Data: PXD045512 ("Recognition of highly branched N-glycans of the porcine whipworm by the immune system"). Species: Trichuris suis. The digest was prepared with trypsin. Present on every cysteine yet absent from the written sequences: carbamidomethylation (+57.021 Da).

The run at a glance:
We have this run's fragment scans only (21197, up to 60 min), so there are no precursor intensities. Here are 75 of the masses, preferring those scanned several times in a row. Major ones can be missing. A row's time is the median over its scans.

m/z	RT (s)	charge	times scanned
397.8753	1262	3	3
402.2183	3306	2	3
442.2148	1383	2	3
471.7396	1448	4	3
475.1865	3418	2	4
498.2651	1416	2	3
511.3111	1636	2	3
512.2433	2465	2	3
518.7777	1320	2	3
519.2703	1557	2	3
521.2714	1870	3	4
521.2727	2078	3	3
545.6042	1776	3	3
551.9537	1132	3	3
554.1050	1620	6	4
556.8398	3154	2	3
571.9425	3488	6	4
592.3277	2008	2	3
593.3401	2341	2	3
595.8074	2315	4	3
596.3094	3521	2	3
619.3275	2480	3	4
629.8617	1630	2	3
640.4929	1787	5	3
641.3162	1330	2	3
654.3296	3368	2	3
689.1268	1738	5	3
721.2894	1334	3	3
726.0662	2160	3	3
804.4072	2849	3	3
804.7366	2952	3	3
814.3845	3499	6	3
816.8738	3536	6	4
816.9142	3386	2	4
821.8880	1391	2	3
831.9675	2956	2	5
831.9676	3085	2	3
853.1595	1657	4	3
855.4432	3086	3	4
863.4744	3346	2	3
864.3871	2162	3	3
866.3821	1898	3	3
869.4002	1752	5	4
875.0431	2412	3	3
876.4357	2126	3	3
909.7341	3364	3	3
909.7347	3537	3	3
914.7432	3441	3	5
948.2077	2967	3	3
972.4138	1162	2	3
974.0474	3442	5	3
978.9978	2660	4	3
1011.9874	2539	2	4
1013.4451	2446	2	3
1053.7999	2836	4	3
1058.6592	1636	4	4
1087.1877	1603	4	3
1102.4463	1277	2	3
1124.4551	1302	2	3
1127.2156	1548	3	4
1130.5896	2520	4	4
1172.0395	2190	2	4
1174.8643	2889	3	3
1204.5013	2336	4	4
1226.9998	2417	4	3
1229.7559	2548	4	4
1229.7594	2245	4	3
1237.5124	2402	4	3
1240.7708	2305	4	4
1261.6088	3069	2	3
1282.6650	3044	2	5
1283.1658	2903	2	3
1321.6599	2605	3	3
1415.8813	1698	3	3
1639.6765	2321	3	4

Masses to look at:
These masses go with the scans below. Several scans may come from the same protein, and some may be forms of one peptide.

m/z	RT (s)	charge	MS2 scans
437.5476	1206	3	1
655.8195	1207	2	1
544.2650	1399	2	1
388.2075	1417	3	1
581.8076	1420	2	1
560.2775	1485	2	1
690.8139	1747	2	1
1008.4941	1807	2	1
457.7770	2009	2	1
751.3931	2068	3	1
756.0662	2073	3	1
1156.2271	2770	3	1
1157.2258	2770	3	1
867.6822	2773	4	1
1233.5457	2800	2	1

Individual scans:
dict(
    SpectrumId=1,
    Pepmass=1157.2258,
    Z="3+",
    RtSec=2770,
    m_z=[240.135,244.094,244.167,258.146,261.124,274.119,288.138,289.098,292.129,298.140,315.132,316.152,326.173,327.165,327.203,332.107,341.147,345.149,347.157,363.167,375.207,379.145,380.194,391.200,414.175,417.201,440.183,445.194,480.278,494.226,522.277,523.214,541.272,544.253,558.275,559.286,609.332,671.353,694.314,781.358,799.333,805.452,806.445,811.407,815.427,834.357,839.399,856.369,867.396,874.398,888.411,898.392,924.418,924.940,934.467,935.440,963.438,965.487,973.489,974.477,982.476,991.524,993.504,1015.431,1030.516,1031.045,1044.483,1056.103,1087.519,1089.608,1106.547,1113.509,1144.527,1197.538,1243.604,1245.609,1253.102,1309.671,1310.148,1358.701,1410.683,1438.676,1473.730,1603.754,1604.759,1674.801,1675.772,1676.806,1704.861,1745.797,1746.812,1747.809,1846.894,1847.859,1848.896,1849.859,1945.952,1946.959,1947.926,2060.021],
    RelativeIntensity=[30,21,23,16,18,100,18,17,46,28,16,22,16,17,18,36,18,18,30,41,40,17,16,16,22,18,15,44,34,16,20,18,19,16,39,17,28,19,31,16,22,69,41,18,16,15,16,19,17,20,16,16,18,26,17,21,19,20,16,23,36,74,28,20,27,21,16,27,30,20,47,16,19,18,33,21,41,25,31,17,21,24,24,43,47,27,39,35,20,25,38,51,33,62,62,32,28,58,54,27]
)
Suggested sequence: GSFACAGSLLSEDIIVTAASCLHDWPVEAYVK with an M+3 precursor, 0.90
Protein: U1 small nuclear ribonucleoprotein C (M514_05297, A0A085NQ41)
Labelled peaks: [(480.278, "y4"), (609.332, "y5 +E"), (805.452, "y7 +PV"), (991.524, "y8 +W"), (1106.547, "y9 +D"), (1243.604, "y10 +H"), (1603.754, "y13 +SCL"), (1674.801, "y14 +A"), (1745.797, "y15 +A"), (1846.894, "y16 +T"), (1945.952, "y17 +V"), (973.489, "y17++"), (292.129, "b3 +GSF"), (363.167, "b4 +A"), (274.119, "b3-H2O"), (240.135, "internal-GSL-H2O"), (258.146, "internal-GSL"), (289.098, "internal-CAG"), (326.173, "internal-PVE"), (332.107, "internal-SED"), (379.145, "internal-FAC"), (445.194, "internal-LSED"), (1604.759, "y13 isotope"), (1746.812, "y15 isotope"), (1747.809, "y15 2nd isotope"), (1946.959, "y17 isotope")]

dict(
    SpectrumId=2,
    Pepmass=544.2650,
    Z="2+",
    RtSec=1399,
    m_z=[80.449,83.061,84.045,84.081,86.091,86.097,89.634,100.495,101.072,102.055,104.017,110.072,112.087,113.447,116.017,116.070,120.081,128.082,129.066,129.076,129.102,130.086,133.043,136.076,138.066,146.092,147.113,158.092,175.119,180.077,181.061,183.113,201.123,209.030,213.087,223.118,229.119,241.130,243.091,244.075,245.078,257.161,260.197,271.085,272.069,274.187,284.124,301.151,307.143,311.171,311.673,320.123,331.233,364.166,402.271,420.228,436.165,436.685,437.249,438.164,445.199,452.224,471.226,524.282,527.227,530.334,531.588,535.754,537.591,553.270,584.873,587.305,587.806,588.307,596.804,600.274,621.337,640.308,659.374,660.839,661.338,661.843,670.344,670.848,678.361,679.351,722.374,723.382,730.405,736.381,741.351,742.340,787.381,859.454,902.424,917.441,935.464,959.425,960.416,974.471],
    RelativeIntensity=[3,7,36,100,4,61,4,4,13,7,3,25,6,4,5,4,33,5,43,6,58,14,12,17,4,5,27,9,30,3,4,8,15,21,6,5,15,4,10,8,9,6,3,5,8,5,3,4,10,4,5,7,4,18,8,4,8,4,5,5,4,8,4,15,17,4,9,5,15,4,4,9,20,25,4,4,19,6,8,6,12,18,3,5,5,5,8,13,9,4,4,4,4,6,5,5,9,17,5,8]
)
Suggested sequence: KGDFLYGCK, 0.99
Protein: Abnormal cell migration protein 18-like fibronectin type I domain-containing protein (M513_12534, A0A085LNQ4)
Labelled peaks: [(147.113, "y1 +K"), (307.143, "y2 +C"), (364.166, "y3 +G"), (527.227, "y4 +Y"), (640.308, "y5 +L"), (787.381, "y6 +F"), (959.425, "y8 +GD"), (301.151, "b3 +KGD"), (129.102, "y1-H2O"), (130.086, "y1-NH3"), (284.124, "b3-NH3"), (535.754, "parent-NH3++"), (320.123, "internal-GDF"), (84.081, "Imm-K-NH3"), (86.097, "Imm-L/I"), (120.081, "Imm-F"), (133.043, "Imm-C(cam)"), (136.076, "Imm-Y")]
Probably mixed in: LDEAEQAALK (2+, m/z 544.29): b2 229.119, y2 260.197, y3 331.233, y4 402.271, y6 659.374, y7 730.405, y8 859.454

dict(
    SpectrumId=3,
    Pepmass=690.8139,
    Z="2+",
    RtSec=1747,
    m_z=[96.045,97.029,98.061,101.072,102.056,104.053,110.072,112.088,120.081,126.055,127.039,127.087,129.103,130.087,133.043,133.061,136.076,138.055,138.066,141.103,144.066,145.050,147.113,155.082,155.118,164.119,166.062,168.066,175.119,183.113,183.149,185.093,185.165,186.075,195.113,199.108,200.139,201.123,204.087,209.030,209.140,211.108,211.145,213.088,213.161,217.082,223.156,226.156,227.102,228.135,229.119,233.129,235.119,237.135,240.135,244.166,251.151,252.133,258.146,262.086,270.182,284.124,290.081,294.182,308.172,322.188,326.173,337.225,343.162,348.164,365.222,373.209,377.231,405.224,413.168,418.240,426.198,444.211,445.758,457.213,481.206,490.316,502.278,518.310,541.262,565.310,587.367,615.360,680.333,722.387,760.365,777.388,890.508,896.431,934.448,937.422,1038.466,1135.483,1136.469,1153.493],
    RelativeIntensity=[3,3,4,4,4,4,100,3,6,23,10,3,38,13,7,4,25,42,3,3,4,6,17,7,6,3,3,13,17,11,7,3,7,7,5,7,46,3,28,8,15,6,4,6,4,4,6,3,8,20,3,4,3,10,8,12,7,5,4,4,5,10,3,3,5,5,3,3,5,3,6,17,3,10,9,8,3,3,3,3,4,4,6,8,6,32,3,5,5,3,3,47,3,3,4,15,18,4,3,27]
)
Suggested sequence: NLDTCPDFGSVR, 0.99
Protein: Abnormal cell migration protein 18-like fibronectin type I domain-containing protein (M513_12534, A0A085LNQ4)
Labelled peaks: [(175.119, "y1 +R"), (418.240, "y4 +GSV"), (565.310, "y5 +F"), (680.333, "y6 +D"), (777.388, "y7 +P"), (937.422, "y8 +C"), (1038.466, "y9 +T"), (1153.493, "y10 +D"), (228.135, "b2 +NL"), (343.162, "b3 +D"), (444.211, "b4 +T"), (760.365, "y7-NH3"), (1135.483, "y10-H2O"), (1136.469, "y10-NH3"), (211.108, "b2-NH3"), (426.198, "b4-H2O"), (200.139, "a2"), (112.088, "Imm-R-NH3"), (120.081, "Imm-F"), (133.043, "Imm-C(cam)")]

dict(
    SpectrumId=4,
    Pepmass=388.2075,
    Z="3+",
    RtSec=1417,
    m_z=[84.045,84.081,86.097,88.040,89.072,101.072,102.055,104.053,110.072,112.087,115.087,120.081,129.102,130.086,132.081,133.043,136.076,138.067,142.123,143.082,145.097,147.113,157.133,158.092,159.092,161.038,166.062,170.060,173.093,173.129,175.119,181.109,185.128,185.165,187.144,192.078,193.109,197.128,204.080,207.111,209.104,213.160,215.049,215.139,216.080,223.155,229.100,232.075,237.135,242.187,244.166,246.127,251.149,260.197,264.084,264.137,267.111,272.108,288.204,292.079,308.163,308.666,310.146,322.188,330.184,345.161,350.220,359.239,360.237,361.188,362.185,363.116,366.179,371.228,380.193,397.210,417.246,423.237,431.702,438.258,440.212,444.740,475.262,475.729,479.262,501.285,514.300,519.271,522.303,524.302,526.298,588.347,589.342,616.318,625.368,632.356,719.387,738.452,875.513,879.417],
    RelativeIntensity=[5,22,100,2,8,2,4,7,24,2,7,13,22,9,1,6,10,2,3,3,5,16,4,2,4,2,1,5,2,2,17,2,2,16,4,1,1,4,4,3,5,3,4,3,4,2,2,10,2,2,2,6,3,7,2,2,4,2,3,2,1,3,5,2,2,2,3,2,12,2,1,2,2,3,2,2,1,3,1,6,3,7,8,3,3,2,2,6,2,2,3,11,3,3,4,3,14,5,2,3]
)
Suggested sequence: VIACMIDGKR, 0.99
Protein: Abnormal cell migration protein 18-like fibronectin type I domain-containing protein (M513_12534, A0A085LNQ4)
Labelled peaks: [(175.119, "y1 +R"), (360.237, "y3 +GK"), (475.262, "y4 +D"), (588.347, "y5 +I"), (719.387, "y6 +M"), (879.417, "y7 +C"), (440.212, "y7++"), (475.729, "y8++ +A"), (213.160, "b2 +VI"), (158.092, "y1-NH3"), (431.702, "y7-NH3++"), (185.165, "a2"), (345.161, "internal-IAC"), (363.116, "internal-ACM"), (84.081, "Imm-K-NH3"), (86.097, "Imm-L/I"), (88.040, "Imm-D"), (104.053, "Imm-M"), (112.087, "Imm-R-NH3"), (133.043, "Imm-C(cam)")]
Probably mixed in: ITAHLVHELK (3+, m/z 387.56): y1 147.113, b2 215.139, y2 260.197, b4 423.237, y4 526.298, y5 625.368, y6 738.452, y7 875.513

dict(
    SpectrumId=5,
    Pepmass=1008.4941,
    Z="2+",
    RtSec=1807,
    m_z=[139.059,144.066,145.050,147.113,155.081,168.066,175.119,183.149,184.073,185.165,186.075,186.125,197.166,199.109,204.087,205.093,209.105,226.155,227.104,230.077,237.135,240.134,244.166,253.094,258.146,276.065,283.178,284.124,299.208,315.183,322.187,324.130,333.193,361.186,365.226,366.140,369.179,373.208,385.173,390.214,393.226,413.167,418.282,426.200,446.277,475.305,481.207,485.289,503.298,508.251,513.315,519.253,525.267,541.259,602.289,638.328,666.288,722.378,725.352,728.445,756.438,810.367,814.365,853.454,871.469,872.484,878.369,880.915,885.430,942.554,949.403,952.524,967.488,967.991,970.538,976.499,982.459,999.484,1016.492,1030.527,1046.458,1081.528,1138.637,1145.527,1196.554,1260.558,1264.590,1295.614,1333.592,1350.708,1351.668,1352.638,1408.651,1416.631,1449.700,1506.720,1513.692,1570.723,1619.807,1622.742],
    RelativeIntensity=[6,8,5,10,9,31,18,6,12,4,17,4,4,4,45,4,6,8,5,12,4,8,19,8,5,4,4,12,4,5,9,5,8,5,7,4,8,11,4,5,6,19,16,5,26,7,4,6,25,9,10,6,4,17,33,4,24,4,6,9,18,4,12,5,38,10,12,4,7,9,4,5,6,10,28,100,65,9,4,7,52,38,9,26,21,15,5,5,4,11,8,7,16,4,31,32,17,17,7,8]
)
Suggested sequence: LAAHDVGSTFMENEPLQR with an M+1 precursor, 0.80
Protein: U1 small nuclear ribonucleoprotein C (M514_05297, A0A085NQ41), if the peptide is right
Labelled peaks: [(175.119, "y1 +R"), (513.315, "y4 +PLQ"), (885.430, "y7 +ENE"), (1016.492, "y8 +M"), (1264.590, "y10 +TF"), (1408.651, "y12 +GS"), (1622.742, "y14 +DV"), (393.226, "b4"), (508.251, "b5 +D"), (999.484, "b10"), (1145.527, "y9-H2O"), (365.226, "a4")]

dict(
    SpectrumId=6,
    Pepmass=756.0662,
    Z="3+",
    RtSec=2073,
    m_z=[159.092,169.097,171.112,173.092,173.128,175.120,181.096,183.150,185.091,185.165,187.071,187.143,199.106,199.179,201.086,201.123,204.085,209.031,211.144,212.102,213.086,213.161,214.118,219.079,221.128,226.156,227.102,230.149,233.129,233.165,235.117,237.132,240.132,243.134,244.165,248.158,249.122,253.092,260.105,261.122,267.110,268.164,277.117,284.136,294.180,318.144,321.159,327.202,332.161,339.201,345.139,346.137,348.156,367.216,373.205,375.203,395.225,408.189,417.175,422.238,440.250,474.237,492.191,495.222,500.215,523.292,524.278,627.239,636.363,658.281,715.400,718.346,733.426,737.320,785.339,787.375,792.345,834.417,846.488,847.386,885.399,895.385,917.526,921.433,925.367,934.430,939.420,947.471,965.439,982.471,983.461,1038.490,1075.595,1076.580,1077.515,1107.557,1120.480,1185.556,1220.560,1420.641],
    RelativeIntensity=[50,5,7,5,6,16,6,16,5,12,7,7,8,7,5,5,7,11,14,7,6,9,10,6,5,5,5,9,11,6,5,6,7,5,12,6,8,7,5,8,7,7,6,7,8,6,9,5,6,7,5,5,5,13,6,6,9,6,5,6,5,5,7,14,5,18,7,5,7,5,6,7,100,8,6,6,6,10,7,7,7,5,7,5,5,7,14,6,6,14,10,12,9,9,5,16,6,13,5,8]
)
Suggested sequence: TK(me)PYGCILESGEAIPLGATFK, 0.40
Protein: Abnormal cell migration protein 18-like fibronectin type I domain-containing protein (M513_12534, A0A085LNQ4), if the peptide is right
Labelled peaks: [(294.180, "y2 +FK"), (395.225, "y3 +T"), (523.292, "y5 +GA"), (636.363, "y6 +L"), (733.426, "y7 +P"), (367.216, "y7++"), (244.165, "b2 +TK(me)"), (171.112, "b3++ +P"), (834.417, "b7"), (715.400, "y7-H2O"), (226.156, "b2-H2O"), (268.164, "internal-PLG"), (318.144, "internal-PYG"), (339.201, "internal-PLGA"), (345.139, "internal-SGEA"), (440.250, "internal-PLGAT")]

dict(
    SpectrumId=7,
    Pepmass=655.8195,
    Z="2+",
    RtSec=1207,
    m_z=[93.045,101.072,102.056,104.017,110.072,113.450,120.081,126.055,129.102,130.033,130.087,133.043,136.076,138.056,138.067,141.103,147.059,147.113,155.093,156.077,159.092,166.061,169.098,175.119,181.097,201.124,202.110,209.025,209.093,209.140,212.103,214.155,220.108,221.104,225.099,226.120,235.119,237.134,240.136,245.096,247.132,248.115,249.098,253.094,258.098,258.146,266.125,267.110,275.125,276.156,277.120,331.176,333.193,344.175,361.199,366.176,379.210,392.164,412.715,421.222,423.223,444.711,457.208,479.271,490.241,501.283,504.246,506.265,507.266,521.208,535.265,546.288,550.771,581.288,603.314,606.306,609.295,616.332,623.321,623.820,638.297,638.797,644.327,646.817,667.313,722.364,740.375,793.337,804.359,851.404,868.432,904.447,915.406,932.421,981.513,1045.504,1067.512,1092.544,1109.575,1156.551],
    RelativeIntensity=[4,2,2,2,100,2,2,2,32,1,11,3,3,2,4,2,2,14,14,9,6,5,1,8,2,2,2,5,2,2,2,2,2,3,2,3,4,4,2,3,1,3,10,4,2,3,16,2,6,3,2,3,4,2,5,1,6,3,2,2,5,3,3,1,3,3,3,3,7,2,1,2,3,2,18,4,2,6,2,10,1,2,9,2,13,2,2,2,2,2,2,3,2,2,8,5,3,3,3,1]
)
Suggested sequence: HQIQHPM(ox)FEK, 0.99
Protein: U1 small nuclear ribonucleoprotein C (M514_05297, A0A085NQ41)
Labelled peaks: [(147.113, "y1 +K"), (276.156, "y2 +E"), (423.223, "y3 +F"), (667.313, "y5 +PM(ox)"), (932.421, "y7 +QH"), (1045.504, "y8 +I"), (266.125, "b2 +HQ"), (379.210, "b3 +I"), (507.266, "b4 +Q"), (644.327, "b5 +H"), (444.711, "b7++ +PM(ox)"), (129.102, "y1-H2O"), (130.087, "y1-NH3"), (258.146, "y2-H2O"), (603.314, "y5-CH4SO"), (740.375, "y6-CH4SO"), (868.432, "y7-CH4SO"), (915.406, "y7-NH3"), (981.513, "y8-CH4SO"), (1109.575, "y9-CH4SO"), (1156.551, "y9-NH3"), (248.115, "b2-H2O"), (249.098, "b2-NH3"), (361.199, "b3-H2O"), (490.241, "b4-NH3"), (479.271, "a4"), (616.332, "a5"), (623.820, "parent-CH4SO++"), (646.817, "parent-H2O++"), (235.119, "internal-HP"), (245.096, "internal-PM(ox)"), (277.120, "internal-FE"), (392.164, "internal-PM(ox)F"), (521.208, "internal-PM(ox)FE"), (101.072, "Imm-Q"), (102.056, "Imm-E"), (110.072, "Imm-H"), (120.081, "Imm-F")]

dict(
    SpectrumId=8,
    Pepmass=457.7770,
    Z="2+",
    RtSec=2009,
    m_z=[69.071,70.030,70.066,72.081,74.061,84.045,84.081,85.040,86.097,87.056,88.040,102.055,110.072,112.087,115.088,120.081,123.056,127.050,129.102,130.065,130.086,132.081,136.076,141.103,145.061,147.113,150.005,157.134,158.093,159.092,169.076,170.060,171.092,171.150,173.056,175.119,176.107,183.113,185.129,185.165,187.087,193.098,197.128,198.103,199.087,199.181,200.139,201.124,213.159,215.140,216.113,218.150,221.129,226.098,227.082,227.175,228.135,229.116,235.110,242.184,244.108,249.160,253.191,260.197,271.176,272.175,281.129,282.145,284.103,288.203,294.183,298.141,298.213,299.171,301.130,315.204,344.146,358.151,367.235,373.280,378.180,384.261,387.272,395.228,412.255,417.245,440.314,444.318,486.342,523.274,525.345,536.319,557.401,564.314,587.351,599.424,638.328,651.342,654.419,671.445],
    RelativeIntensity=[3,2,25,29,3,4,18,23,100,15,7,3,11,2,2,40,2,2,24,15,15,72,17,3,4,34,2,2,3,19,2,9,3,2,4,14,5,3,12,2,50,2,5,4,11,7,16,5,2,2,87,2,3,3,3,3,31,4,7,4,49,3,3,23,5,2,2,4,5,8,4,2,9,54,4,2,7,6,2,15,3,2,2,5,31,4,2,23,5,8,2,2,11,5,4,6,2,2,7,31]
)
Suggested sequence: GWNIALIK, 0.99
Protein: U1 small nuclear ribonucleoprotein C (M514_05297, A0A085NQ41)
Labelled peaks: [(147.113, "y1 +K"), (260.197, "y2 +I"), (373.280, "y3 +L"), (444.318, "y4 +A"), (557.401, "y5 +I"), (671.445, "y6 +N"), (244.108, "b2 +GW"), (358.151, "b3 +N"), (129.102, "y1-H2O"), (130.086, "y1-NH3"), (654.419, "y6-NH3"), (226.098, "b2-H2O"), (638.328, "b6-NH3"), (216.113, "a2"), (298.213, "internal-IAL"), (299.171, "internal-NIA"), (412.255, "internal-NIAL"), (84.081, "Imm-K-NH3"), (86.097, "Imm-L/I"), (87.056, "Imm-N"), (159.092, "Imm-W")]

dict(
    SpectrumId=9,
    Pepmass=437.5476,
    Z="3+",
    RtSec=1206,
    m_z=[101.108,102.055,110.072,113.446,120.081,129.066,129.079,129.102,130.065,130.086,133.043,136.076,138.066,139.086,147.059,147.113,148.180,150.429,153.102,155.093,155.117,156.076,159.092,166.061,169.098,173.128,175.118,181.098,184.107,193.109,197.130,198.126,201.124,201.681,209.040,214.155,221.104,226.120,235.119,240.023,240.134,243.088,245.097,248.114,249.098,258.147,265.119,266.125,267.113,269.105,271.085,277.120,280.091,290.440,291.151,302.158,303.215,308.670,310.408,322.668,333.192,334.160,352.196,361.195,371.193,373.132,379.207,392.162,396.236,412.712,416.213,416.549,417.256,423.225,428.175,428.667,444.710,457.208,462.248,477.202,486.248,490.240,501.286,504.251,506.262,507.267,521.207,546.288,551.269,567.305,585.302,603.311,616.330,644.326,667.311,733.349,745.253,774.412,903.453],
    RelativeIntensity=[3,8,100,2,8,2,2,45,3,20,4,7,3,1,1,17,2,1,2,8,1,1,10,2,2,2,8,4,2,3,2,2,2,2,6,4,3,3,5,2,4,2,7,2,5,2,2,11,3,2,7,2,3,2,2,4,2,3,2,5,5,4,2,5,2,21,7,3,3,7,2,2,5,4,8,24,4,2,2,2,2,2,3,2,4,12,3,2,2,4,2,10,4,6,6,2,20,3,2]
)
Same neutral mass as scan 7, at another charge and at about the same time. Shared peaks include that scan's b2, b3, b4, b5, b7++, y1, y3 and y5.
Suggested sequence: HQIQHPM(ox)FEK, 0.99
Protein: U1 small nuclear ribonucleoprotein C (M514_05297, A0A085NQ41)
Labelled peaks: [(147.113, "y1 +K"), (423.225, "y3 +FE"), (667.311, "y5 +PM(ox)"), (334.160, "y5++"), (266.125, "b2 +HQ"), (379.207, "b3 +I"), (507.267, "b4 +Q"), (644.326, "b5 +H"), (322.668, "b5++"), (371.193, "b6++ +P"), (444.710, "b7++ +M(ox)"), (129.102, "y1-H2O"), (130.086, "y1-NH3"), (258.147, "y2-H2O"), (506.262, "y4-CH4SO"), (277.120, "y4-NH3++"), (603.311, "y5-CH4SO"), (248.114, "b2-H2O"), (249.098, "b2-NH3"), (361.195, "b3-H2O"), (490.240, "b4-NH3"), (616.330, "a5"), (416.213, "parent-CH4SO+++"), (392.162, "internal-PM(ox)F"), (521.207, "internal-PM(ox)FE"), (101.108, "Imm-K"), (102.055, "Imm-E"), (110.072, "Imm-H"), (120.081, "Imm-F"), (416.549, "parent-CH4SO+++ isotope")]

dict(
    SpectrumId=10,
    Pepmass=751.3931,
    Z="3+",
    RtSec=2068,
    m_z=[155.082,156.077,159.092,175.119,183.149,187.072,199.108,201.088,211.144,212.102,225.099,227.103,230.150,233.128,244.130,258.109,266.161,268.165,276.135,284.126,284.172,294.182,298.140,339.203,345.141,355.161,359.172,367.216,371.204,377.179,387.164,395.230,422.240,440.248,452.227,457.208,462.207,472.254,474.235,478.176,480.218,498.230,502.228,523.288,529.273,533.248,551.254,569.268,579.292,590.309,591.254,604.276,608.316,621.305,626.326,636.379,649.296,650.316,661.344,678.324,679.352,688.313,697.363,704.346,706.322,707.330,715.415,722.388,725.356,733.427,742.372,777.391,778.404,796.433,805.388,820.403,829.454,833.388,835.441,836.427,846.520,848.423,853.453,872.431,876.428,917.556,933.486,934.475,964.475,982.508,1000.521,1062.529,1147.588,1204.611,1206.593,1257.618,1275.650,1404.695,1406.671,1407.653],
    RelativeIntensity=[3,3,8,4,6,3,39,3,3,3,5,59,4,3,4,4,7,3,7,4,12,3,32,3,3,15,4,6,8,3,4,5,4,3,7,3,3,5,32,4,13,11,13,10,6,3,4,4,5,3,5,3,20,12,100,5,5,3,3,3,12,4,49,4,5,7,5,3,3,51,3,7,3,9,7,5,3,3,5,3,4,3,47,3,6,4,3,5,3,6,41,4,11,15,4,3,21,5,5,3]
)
Suggested sequence: TKPYGCILESGEAIPLGATFK, 0.99
Protein: Abnormal cell migration protein 18-like fibronectin type I domain-containing protein (M513_12534, A0A085LNQ4)
Labelled peaks: [(294.182, "y2 +FK"), (395.230, "y3 +T"), (523.288, "y5 +GA"), (636.379, "y6 +L"), (733.427, "y7 +P"), (367.216, "y7++"), (846.520, "y8 +I"), (917.556, "y9 +A"), (853.453, "y16++"), (230.150, "b2 +TK"), (707.330, "b6"), (820.403, "b7 +I"), (933.486, "b8 +L"), (1062.529, "b9 +E"), (1206.593, "b11 +SG"), (1406.671, "b13 +EA"), (715.415, "y7-H2O"), (472.254, "b4-H2O"), (529.273, "b5-H2O")]

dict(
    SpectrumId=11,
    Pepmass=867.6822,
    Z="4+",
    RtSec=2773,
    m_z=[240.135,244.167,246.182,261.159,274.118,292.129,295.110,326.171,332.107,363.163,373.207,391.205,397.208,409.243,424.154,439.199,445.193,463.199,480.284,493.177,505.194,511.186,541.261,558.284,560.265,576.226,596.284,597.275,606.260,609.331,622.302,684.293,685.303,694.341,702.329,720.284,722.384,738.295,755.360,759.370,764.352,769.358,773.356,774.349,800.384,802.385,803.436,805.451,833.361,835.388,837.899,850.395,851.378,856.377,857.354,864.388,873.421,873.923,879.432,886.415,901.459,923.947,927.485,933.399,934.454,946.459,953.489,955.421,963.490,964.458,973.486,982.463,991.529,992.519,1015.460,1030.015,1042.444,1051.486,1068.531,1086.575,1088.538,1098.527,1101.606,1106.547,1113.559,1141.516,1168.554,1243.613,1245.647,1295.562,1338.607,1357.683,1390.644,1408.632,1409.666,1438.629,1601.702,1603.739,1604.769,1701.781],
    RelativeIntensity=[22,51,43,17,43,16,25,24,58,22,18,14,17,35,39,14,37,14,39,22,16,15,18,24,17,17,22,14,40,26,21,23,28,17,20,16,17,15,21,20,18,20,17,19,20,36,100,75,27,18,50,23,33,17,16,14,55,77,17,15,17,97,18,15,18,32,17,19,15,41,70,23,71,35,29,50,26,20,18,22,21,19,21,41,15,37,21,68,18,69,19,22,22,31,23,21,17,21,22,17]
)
Suggested sequence: GSFACAGSLLSEDIIVTAASCLHDWPVEAYVK with an M+1 precursor, 0.90
Protein: U1 small nuclear ribonucleoprotein C (M514_05297, A0A085NQ41)
Labelled peaks: [(246.182, "y2 +VK"), (409.243, "y3 +Y"), (480.284, "y4 +A"), (609.331, "y5 +E"), (805.451, "y7 +PV"), (991.529, "y8 +W"), (1106.547, "y9 +D"), (1243.613, "y10 +H"), (622.302, "y10++"), (1603.739, "y13 +SCL"), (802.385, "y13++"), (837.899, "y14++ +A"), (873.421, "y15++ +A"), (923.947, "y16++ +T"), (973.486, "y17++ +V"), (1030.015, "y18++ +I"), (1086.575, "y19++ +I"), (292.129, "b3 +GSF"), (363.163, "b4 +A"), (738.295, "b8"), (851.378, "b9 +L"), (964.458, "b10 +L"), (1051.486, "b11 +S"), (1295.562, "b13 +ED"), (1408.632, "b14 +I"), (1088.538, "y9-H2O"), (274.118, "b3-H2O"), (505.194, "b5-H2O"), (576.226, "b6-H2O"), (720.284, "b8-H2O"), (833.361, "b9-H2O"), (946.459, "b10-H2O"), (1390.644, "b14-H2O"), (326.171, "internal-PVE"), (332.107, "internal-SED"), (397.208, "internal-PVEA"), (445.193, "internal-LSED"), (873.923, "y15++ isotope")]

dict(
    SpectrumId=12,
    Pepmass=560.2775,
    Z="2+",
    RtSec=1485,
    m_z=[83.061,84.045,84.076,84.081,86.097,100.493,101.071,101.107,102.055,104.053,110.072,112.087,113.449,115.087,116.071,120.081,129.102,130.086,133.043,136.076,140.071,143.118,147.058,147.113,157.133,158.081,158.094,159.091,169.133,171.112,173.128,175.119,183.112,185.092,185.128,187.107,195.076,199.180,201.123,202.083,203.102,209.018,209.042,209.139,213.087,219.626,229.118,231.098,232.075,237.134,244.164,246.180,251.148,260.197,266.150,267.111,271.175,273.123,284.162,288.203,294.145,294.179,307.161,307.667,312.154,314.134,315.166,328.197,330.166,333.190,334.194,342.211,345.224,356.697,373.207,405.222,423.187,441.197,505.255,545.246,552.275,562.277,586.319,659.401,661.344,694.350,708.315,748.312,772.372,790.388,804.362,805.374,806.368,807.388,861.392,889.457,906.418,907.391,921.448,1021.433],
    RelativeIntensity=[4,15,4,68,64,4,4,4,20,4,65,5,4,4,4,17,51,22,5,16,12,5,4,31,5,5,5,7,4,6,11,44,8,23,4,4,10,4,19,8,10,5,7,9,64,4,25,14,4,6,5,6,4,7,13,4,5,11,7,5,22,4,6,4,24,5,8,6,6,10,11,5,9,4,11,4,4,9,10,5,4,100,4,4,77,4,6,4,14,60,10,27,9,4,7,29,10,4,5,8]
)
Suggested sequence: ETVEVGCGIR, 0.99
Protein: Abnormal cell migration protein 18-like fibronectin type I domain-containing protein (M513_12534, A0A085LNQ4)
Labelled peaks: [(175.119, "y1 +R"), (288.203, "y2 +I"), (345.224, "y3 +G"), (505.255, "y4 +C"), (562.277, "y5 +G"), (661.344, "y6 +V"), (790.388, "y7 +E"), (889.457, "y8 +V"), (231.098, "b2 +ET"), (330.166, "b3 +V"), (158.094, "y1-NH3"), (271.175, "y2-NH3"), (328.197, "y3-NH3"), (545.246, "y5-NH3"), (772.372, "y7-H2O"), (213.087, "b2-H2O"), (312.154, "b3-H2O"), (441.197, "b4-H2O"), (102.055, "a1"), (203.102, "a2"), (143.118, "internal-GI-CO"), (171.112, "internal-GI"), (173.128, "internal-TV-CO"), (183.112, "internal-TV-H2O"), (201.123, "internal-TV"), (229.118, "internal-VE"), (84.045, "Imm-E-H2O"), (86.097, "Imm-L/I"), (112.087, "Imm-R-NH3"), (133.043, "Imm-C(cam)")]

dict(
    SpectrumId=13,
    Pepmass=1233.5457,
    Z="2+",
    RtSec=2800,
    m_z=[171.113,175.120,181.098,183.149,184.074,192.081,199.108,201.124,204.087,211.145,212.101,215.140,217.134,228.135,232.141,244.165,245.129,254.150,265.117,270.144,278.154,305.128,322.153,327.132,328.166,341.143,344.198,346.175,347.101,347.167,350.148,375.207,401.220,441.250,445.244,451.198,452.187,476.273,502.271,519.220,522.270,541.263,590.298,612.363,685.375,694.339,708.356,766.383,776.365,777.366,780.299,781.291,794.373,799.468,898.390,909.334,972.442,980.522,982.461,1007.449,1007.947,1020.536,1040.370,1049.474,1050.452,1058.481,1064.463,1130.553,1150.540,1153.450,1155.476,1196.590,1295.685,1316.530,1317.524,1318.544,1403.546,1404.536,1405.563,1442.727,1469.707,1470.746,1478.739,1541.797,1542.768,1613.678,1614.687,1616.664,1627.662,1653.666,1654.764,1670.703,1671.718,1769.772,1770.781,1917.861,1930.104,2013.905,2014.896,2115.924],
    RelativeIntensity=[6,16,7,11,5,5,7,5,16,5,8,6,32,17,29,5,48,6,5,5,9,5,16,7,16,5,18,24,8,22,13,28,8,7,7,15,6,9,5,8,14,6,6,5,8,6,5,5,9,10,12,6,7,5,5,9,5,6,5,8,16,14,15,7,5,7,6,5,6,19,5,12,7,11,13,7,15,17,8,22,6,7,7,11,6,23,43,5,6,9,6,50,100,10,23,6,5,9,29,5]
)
Suggested sequence: WYTPFVGPLSYLMECTGDDGR with an M+2 precursor, 0.99
Protein: Abnormal cell migration protein 18-like fibronectin type I domain-containing protein (M513_12534, A0A085LNQ4)
Labelled peaks: [(175.120, "y1 +R"), (232.141, "y2 +G"), (347.167, "y3 +D"), (519.220, "y5 +GD"), (780.299, "y7 +CT"), (909.334, "y8 +E"), (1040.370, "y9 +M"), (1153.450, "y10 +L"), (1316.530, "y11 +Y"), (1403.546, "y12 +S"), (1613.678, "y14 +PL"), (1670.703, "y15 +G"), (1769.772, "y16 +V"), (2013.905, "y18 +PF"), (1007.449, "y18++"), (350.148, "b2 +WY"), (451.198, "b3 +T"), (794.373, "b6 +PFV"), (1653.666, "y15-NH3"), (1049.474, "y19-NH3++"), (776.365, "b6-H2O"), (1130.553, "b10-H2O"), (322.153, "a2"), (254.150, "internal-VGP"), (328.166, "internal-TPF-H2O"), (344.198, "internal-PFV"), (346.175, "internal-TPF"), (401.220, "internal-PFVG"), (445.244, "internal-TPFV"), (777.366, "b6-H2O isotope"), (1007.947, "y18++ isotope"), (1317.524, "y11 isotope"), (1614.687, "y14 isotope"), (1671.718, "y15 isotope"), (1770.781, "y16 isotope"), (2014.896, "y18 isotope")]

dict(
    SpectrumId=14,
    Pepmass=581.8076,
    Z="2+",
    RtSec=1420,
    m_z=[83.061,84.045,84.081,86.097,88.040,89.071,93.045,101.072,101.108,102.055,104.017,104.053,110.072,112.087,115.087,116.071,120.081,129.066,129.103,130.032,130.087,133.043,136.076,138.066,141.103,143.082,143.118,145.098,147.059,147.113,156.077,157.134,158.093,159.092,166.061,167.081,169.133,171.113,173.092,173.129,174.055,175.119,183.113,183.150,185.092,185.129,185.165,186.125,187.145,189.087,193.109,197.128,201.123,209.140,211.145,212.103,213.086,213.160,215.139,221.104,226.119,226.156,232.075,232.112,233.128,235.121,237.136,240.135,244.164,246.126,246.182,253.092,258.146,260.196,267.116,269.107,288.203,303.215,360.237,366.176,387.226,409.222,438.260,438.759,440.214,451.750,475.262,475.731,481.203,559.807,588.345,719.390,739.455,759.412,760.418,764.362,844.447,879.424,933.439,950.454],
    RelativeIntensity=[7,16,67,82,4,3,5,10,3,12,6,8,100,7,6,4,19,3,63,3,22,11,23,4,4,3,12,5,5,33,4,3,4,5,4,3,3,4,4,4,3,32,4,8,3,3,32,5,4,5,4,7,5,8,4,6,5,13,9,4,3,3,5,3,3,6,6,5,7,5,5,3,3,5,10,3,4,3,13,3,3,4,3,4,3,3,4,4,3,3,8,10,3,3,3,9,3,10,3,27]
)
The same neutral mass as scan 4, at another charge and at about the same time. Recurring here: that scan's y1, y3, y4, y5, y6, y7, y7++ and y8++.
Suggested sequence: VIACMIDGKR, 0.99
Protein: Abnormal cell migration protein 18-like fibronectin type I domain-containing protein (M513_12534, A0A085LNQ4)
Labelled peaks: [(175.119, "y1 +R"), (303.215, "y2 +K"), (360.237, "y3 +G"), (475.262, "y4 +D"), (588.345, "y5 +I"), (719.390, "y6 +M"), (879.424, "y7 +C"), (440.214, "y7++"), (950.454, "y8 +A"), (475.731, "y8++"), (213.160, "b2 +VI"), (158.093, "y1-NH3"), (933.439, "y8-NH3"), (185.165, "a2"), (84.081, "Imm-K-NH3"), (86.097, "Imm-L/I"), (88.040, "Imm-D"), (101.108, "Imm-K"), (104.053, "Imm-M"), (112.087, "Imm-R-NH3"), (133.043, "Imm-C(cam)")]

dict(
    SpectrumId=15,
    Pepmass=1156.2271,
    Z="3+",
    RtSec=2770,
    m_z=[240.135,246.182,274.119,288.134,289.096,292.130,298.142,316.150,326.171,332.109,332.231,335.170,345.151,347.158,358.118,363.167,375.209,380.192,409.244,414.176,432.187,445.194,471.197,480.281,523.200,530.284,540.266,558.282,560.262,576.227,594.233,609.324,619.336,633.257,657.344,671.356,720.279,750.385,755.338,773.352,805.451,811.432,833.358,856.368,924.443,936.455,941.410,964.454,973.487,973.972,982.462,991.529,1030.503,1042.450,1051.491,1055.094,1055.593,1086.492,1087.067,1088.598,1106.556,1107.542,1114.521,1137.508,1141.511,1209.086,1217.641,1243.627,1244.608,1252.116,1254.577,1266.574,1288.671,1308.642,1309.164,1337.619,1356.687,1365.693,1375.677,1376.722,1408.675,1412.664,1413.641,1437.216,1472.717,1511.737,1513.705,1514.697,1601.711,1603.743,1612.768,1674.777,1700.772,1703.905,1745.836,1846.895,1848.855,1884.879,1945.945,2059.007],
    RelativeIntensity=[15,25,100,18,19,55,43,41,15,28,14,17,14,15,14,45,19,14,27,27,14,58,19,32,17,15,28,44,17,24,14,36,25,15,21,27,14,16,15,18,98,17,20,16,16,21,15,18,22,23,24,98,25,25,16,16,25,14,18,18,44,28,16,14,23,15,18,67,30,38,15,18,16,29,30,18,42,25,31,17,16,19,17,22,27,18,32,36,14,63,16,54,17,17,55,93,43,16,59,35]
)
Suggested sequence: GSFACAGSLLSEDIIVTAASCLHDWPVEAYVK, 0.99
Protein: U1 small nuclear ribonucleoprotein C (M514_05297, A0A085NQ41)
Labelled peaks: [(246.182, "y2 +VK"), (409.244, "y3 +Y"), (480.281, "y4 +A"), (609.324, "y5 +E"), (805.451, "y7 +PV"), (991.529, "y8 +W"), (1106.556, "y9 +D"), (1243.627, "y10 +H"), (1356.687, "y11 +L"), (1603.743, "y13 +SC"), (1674.777, "y14 +A"), (1745.836, "y15 +A"), (1846.895, "y16 +T"), (1945.945, "y17 +V"), (973.487, "y17++"), (2059.007, "y18 +I"), (1252.116, "y22++"), (1308.642, "y23++ +L"), (1437.216, "y26++ +GSL"), (1472.717, "y27++ +A"), (292.130, "b3 +GSF"), (363.167, "b4 +A"), (523.200, "b5 +C"), (594.233, "b6 +A"), (964.454, "b10"), (1051.491, "b11 +S"), (274.119, "b3-H2O"), (345.151, "b4-H2O"), (576.227, "b6-H2O"), (633.257, "b7-H2O"), (720.279, "b8-H2O"), (833.358, "b9-H2O"), (335.170, "a4"), (936.455, "a10"), (289.096, "internal-CAG"), (326.171, "internal-PVE"), (332.109, "internal-SED"), (445.194, "internal-LSED")]

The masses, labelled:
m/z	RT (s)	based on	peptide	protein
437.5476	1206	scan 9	HQIQHPM(ox)FEK	U1 small nuclear ribonucleoprotein C (A0A085NQ41)
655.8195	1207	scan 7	HQIQHPM(ox)FEK	U1 small nuclear ribonucleoprotein C (A0A085NQ41)
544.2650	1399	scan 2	KGDFLYGCK	Abnormal cell migration protein 18-like fibronectin type I domain-containing protein (A0A085LNQ4)
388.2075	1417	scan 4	VIACMIDGKR	Abnormal cell migration protein 18-like fibronectin type I domain-containing protein (A0A085LNQ4)
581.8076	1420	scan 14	VIACMIDGKR	Abnormal cell migration protein 18-like fibronectin type I domain-containing protein (A0A085LNQ4)
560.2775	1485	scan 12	ETVEVGCGIR	Abnormal cell migration protein 18-like fibronectin type I domain-containing protein (A0A085LNQ4)
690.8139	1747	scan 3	NLDTCPDFGSVR	Abnormal cell migration protein 18-like fibronectin type I domain-containing protein (A0A085LNQ4)
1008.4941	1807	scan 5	LAAHDVGSTFMENEPLQR with an M+1 precursor (uncertain)	U1 small nuclear ribonucleoprotein C (A0A085NQ41), if the peptide is right
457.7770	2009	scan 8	GWNIALIK	U1 small nuclear ribonucleoprotein C (A0A085NQ41)
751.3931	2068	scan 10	TKPYGCILESGEAIPLGATFK	Abnormal cell migration protein 18-like fibronectin type I domain-containing protein (A0A085LNQ4)
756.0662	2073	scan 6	TK(me)PYGCILESGEAIPLGATFK (only a guess)	Abnormal cell migration protein 18-like fibronectin type I domain-containing protein (A0A085LNQ4), if the peptide is right
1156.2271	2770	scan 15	GSFACAGSLLSEDIIVTAASCLHDWPVEAYVK	U1 small nuclear ribonucleoprotein C (A0A085NQ41)
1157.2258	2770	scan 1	GSFACAGSLLSEDIIVTAASCLHDWPVEAYVK with an M+3 precursor	U1 small nuclear ribonucleoprotein C (A0A085NQ41)
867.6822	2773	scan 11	GSFACAGSLLSEDIIVTAASCLHDWPVEAYVK with an M+1 precursor	U1 small nuclear ribonucleoprotein C (A0A085NQ41)
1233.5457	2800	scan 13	WYTPFVGPLSYLMECTGDDGR with an M+2 precursor	Abnormal cell migration protein 18-like fibronectin type I domain-containing protein (A0A085LNQ4)

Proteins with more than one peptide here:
- Scans 1, 7, 8, 9, 11 and 15: 3 peptides of U1 small nuclear ribonucleoprotein C (M514_05297, A0A085NQ41). These scans cover residues 1230-1261, 1285-1294 and 1305-1312 of its 1635 residues. Scan 5 may belong here too.
- Scans 2, 3, 4, 10, 12, 13 and 14: 6 peptides of Abnormal cell migration protein 18-like fibronectin type I domain-containing protein (M513_12534, A0A085LNQ4). These scans cover residues 30-41, 52-72, 165-174, 221-229, 259-279 and 298-307 of its 349 residues. Scan 6 may belong here too.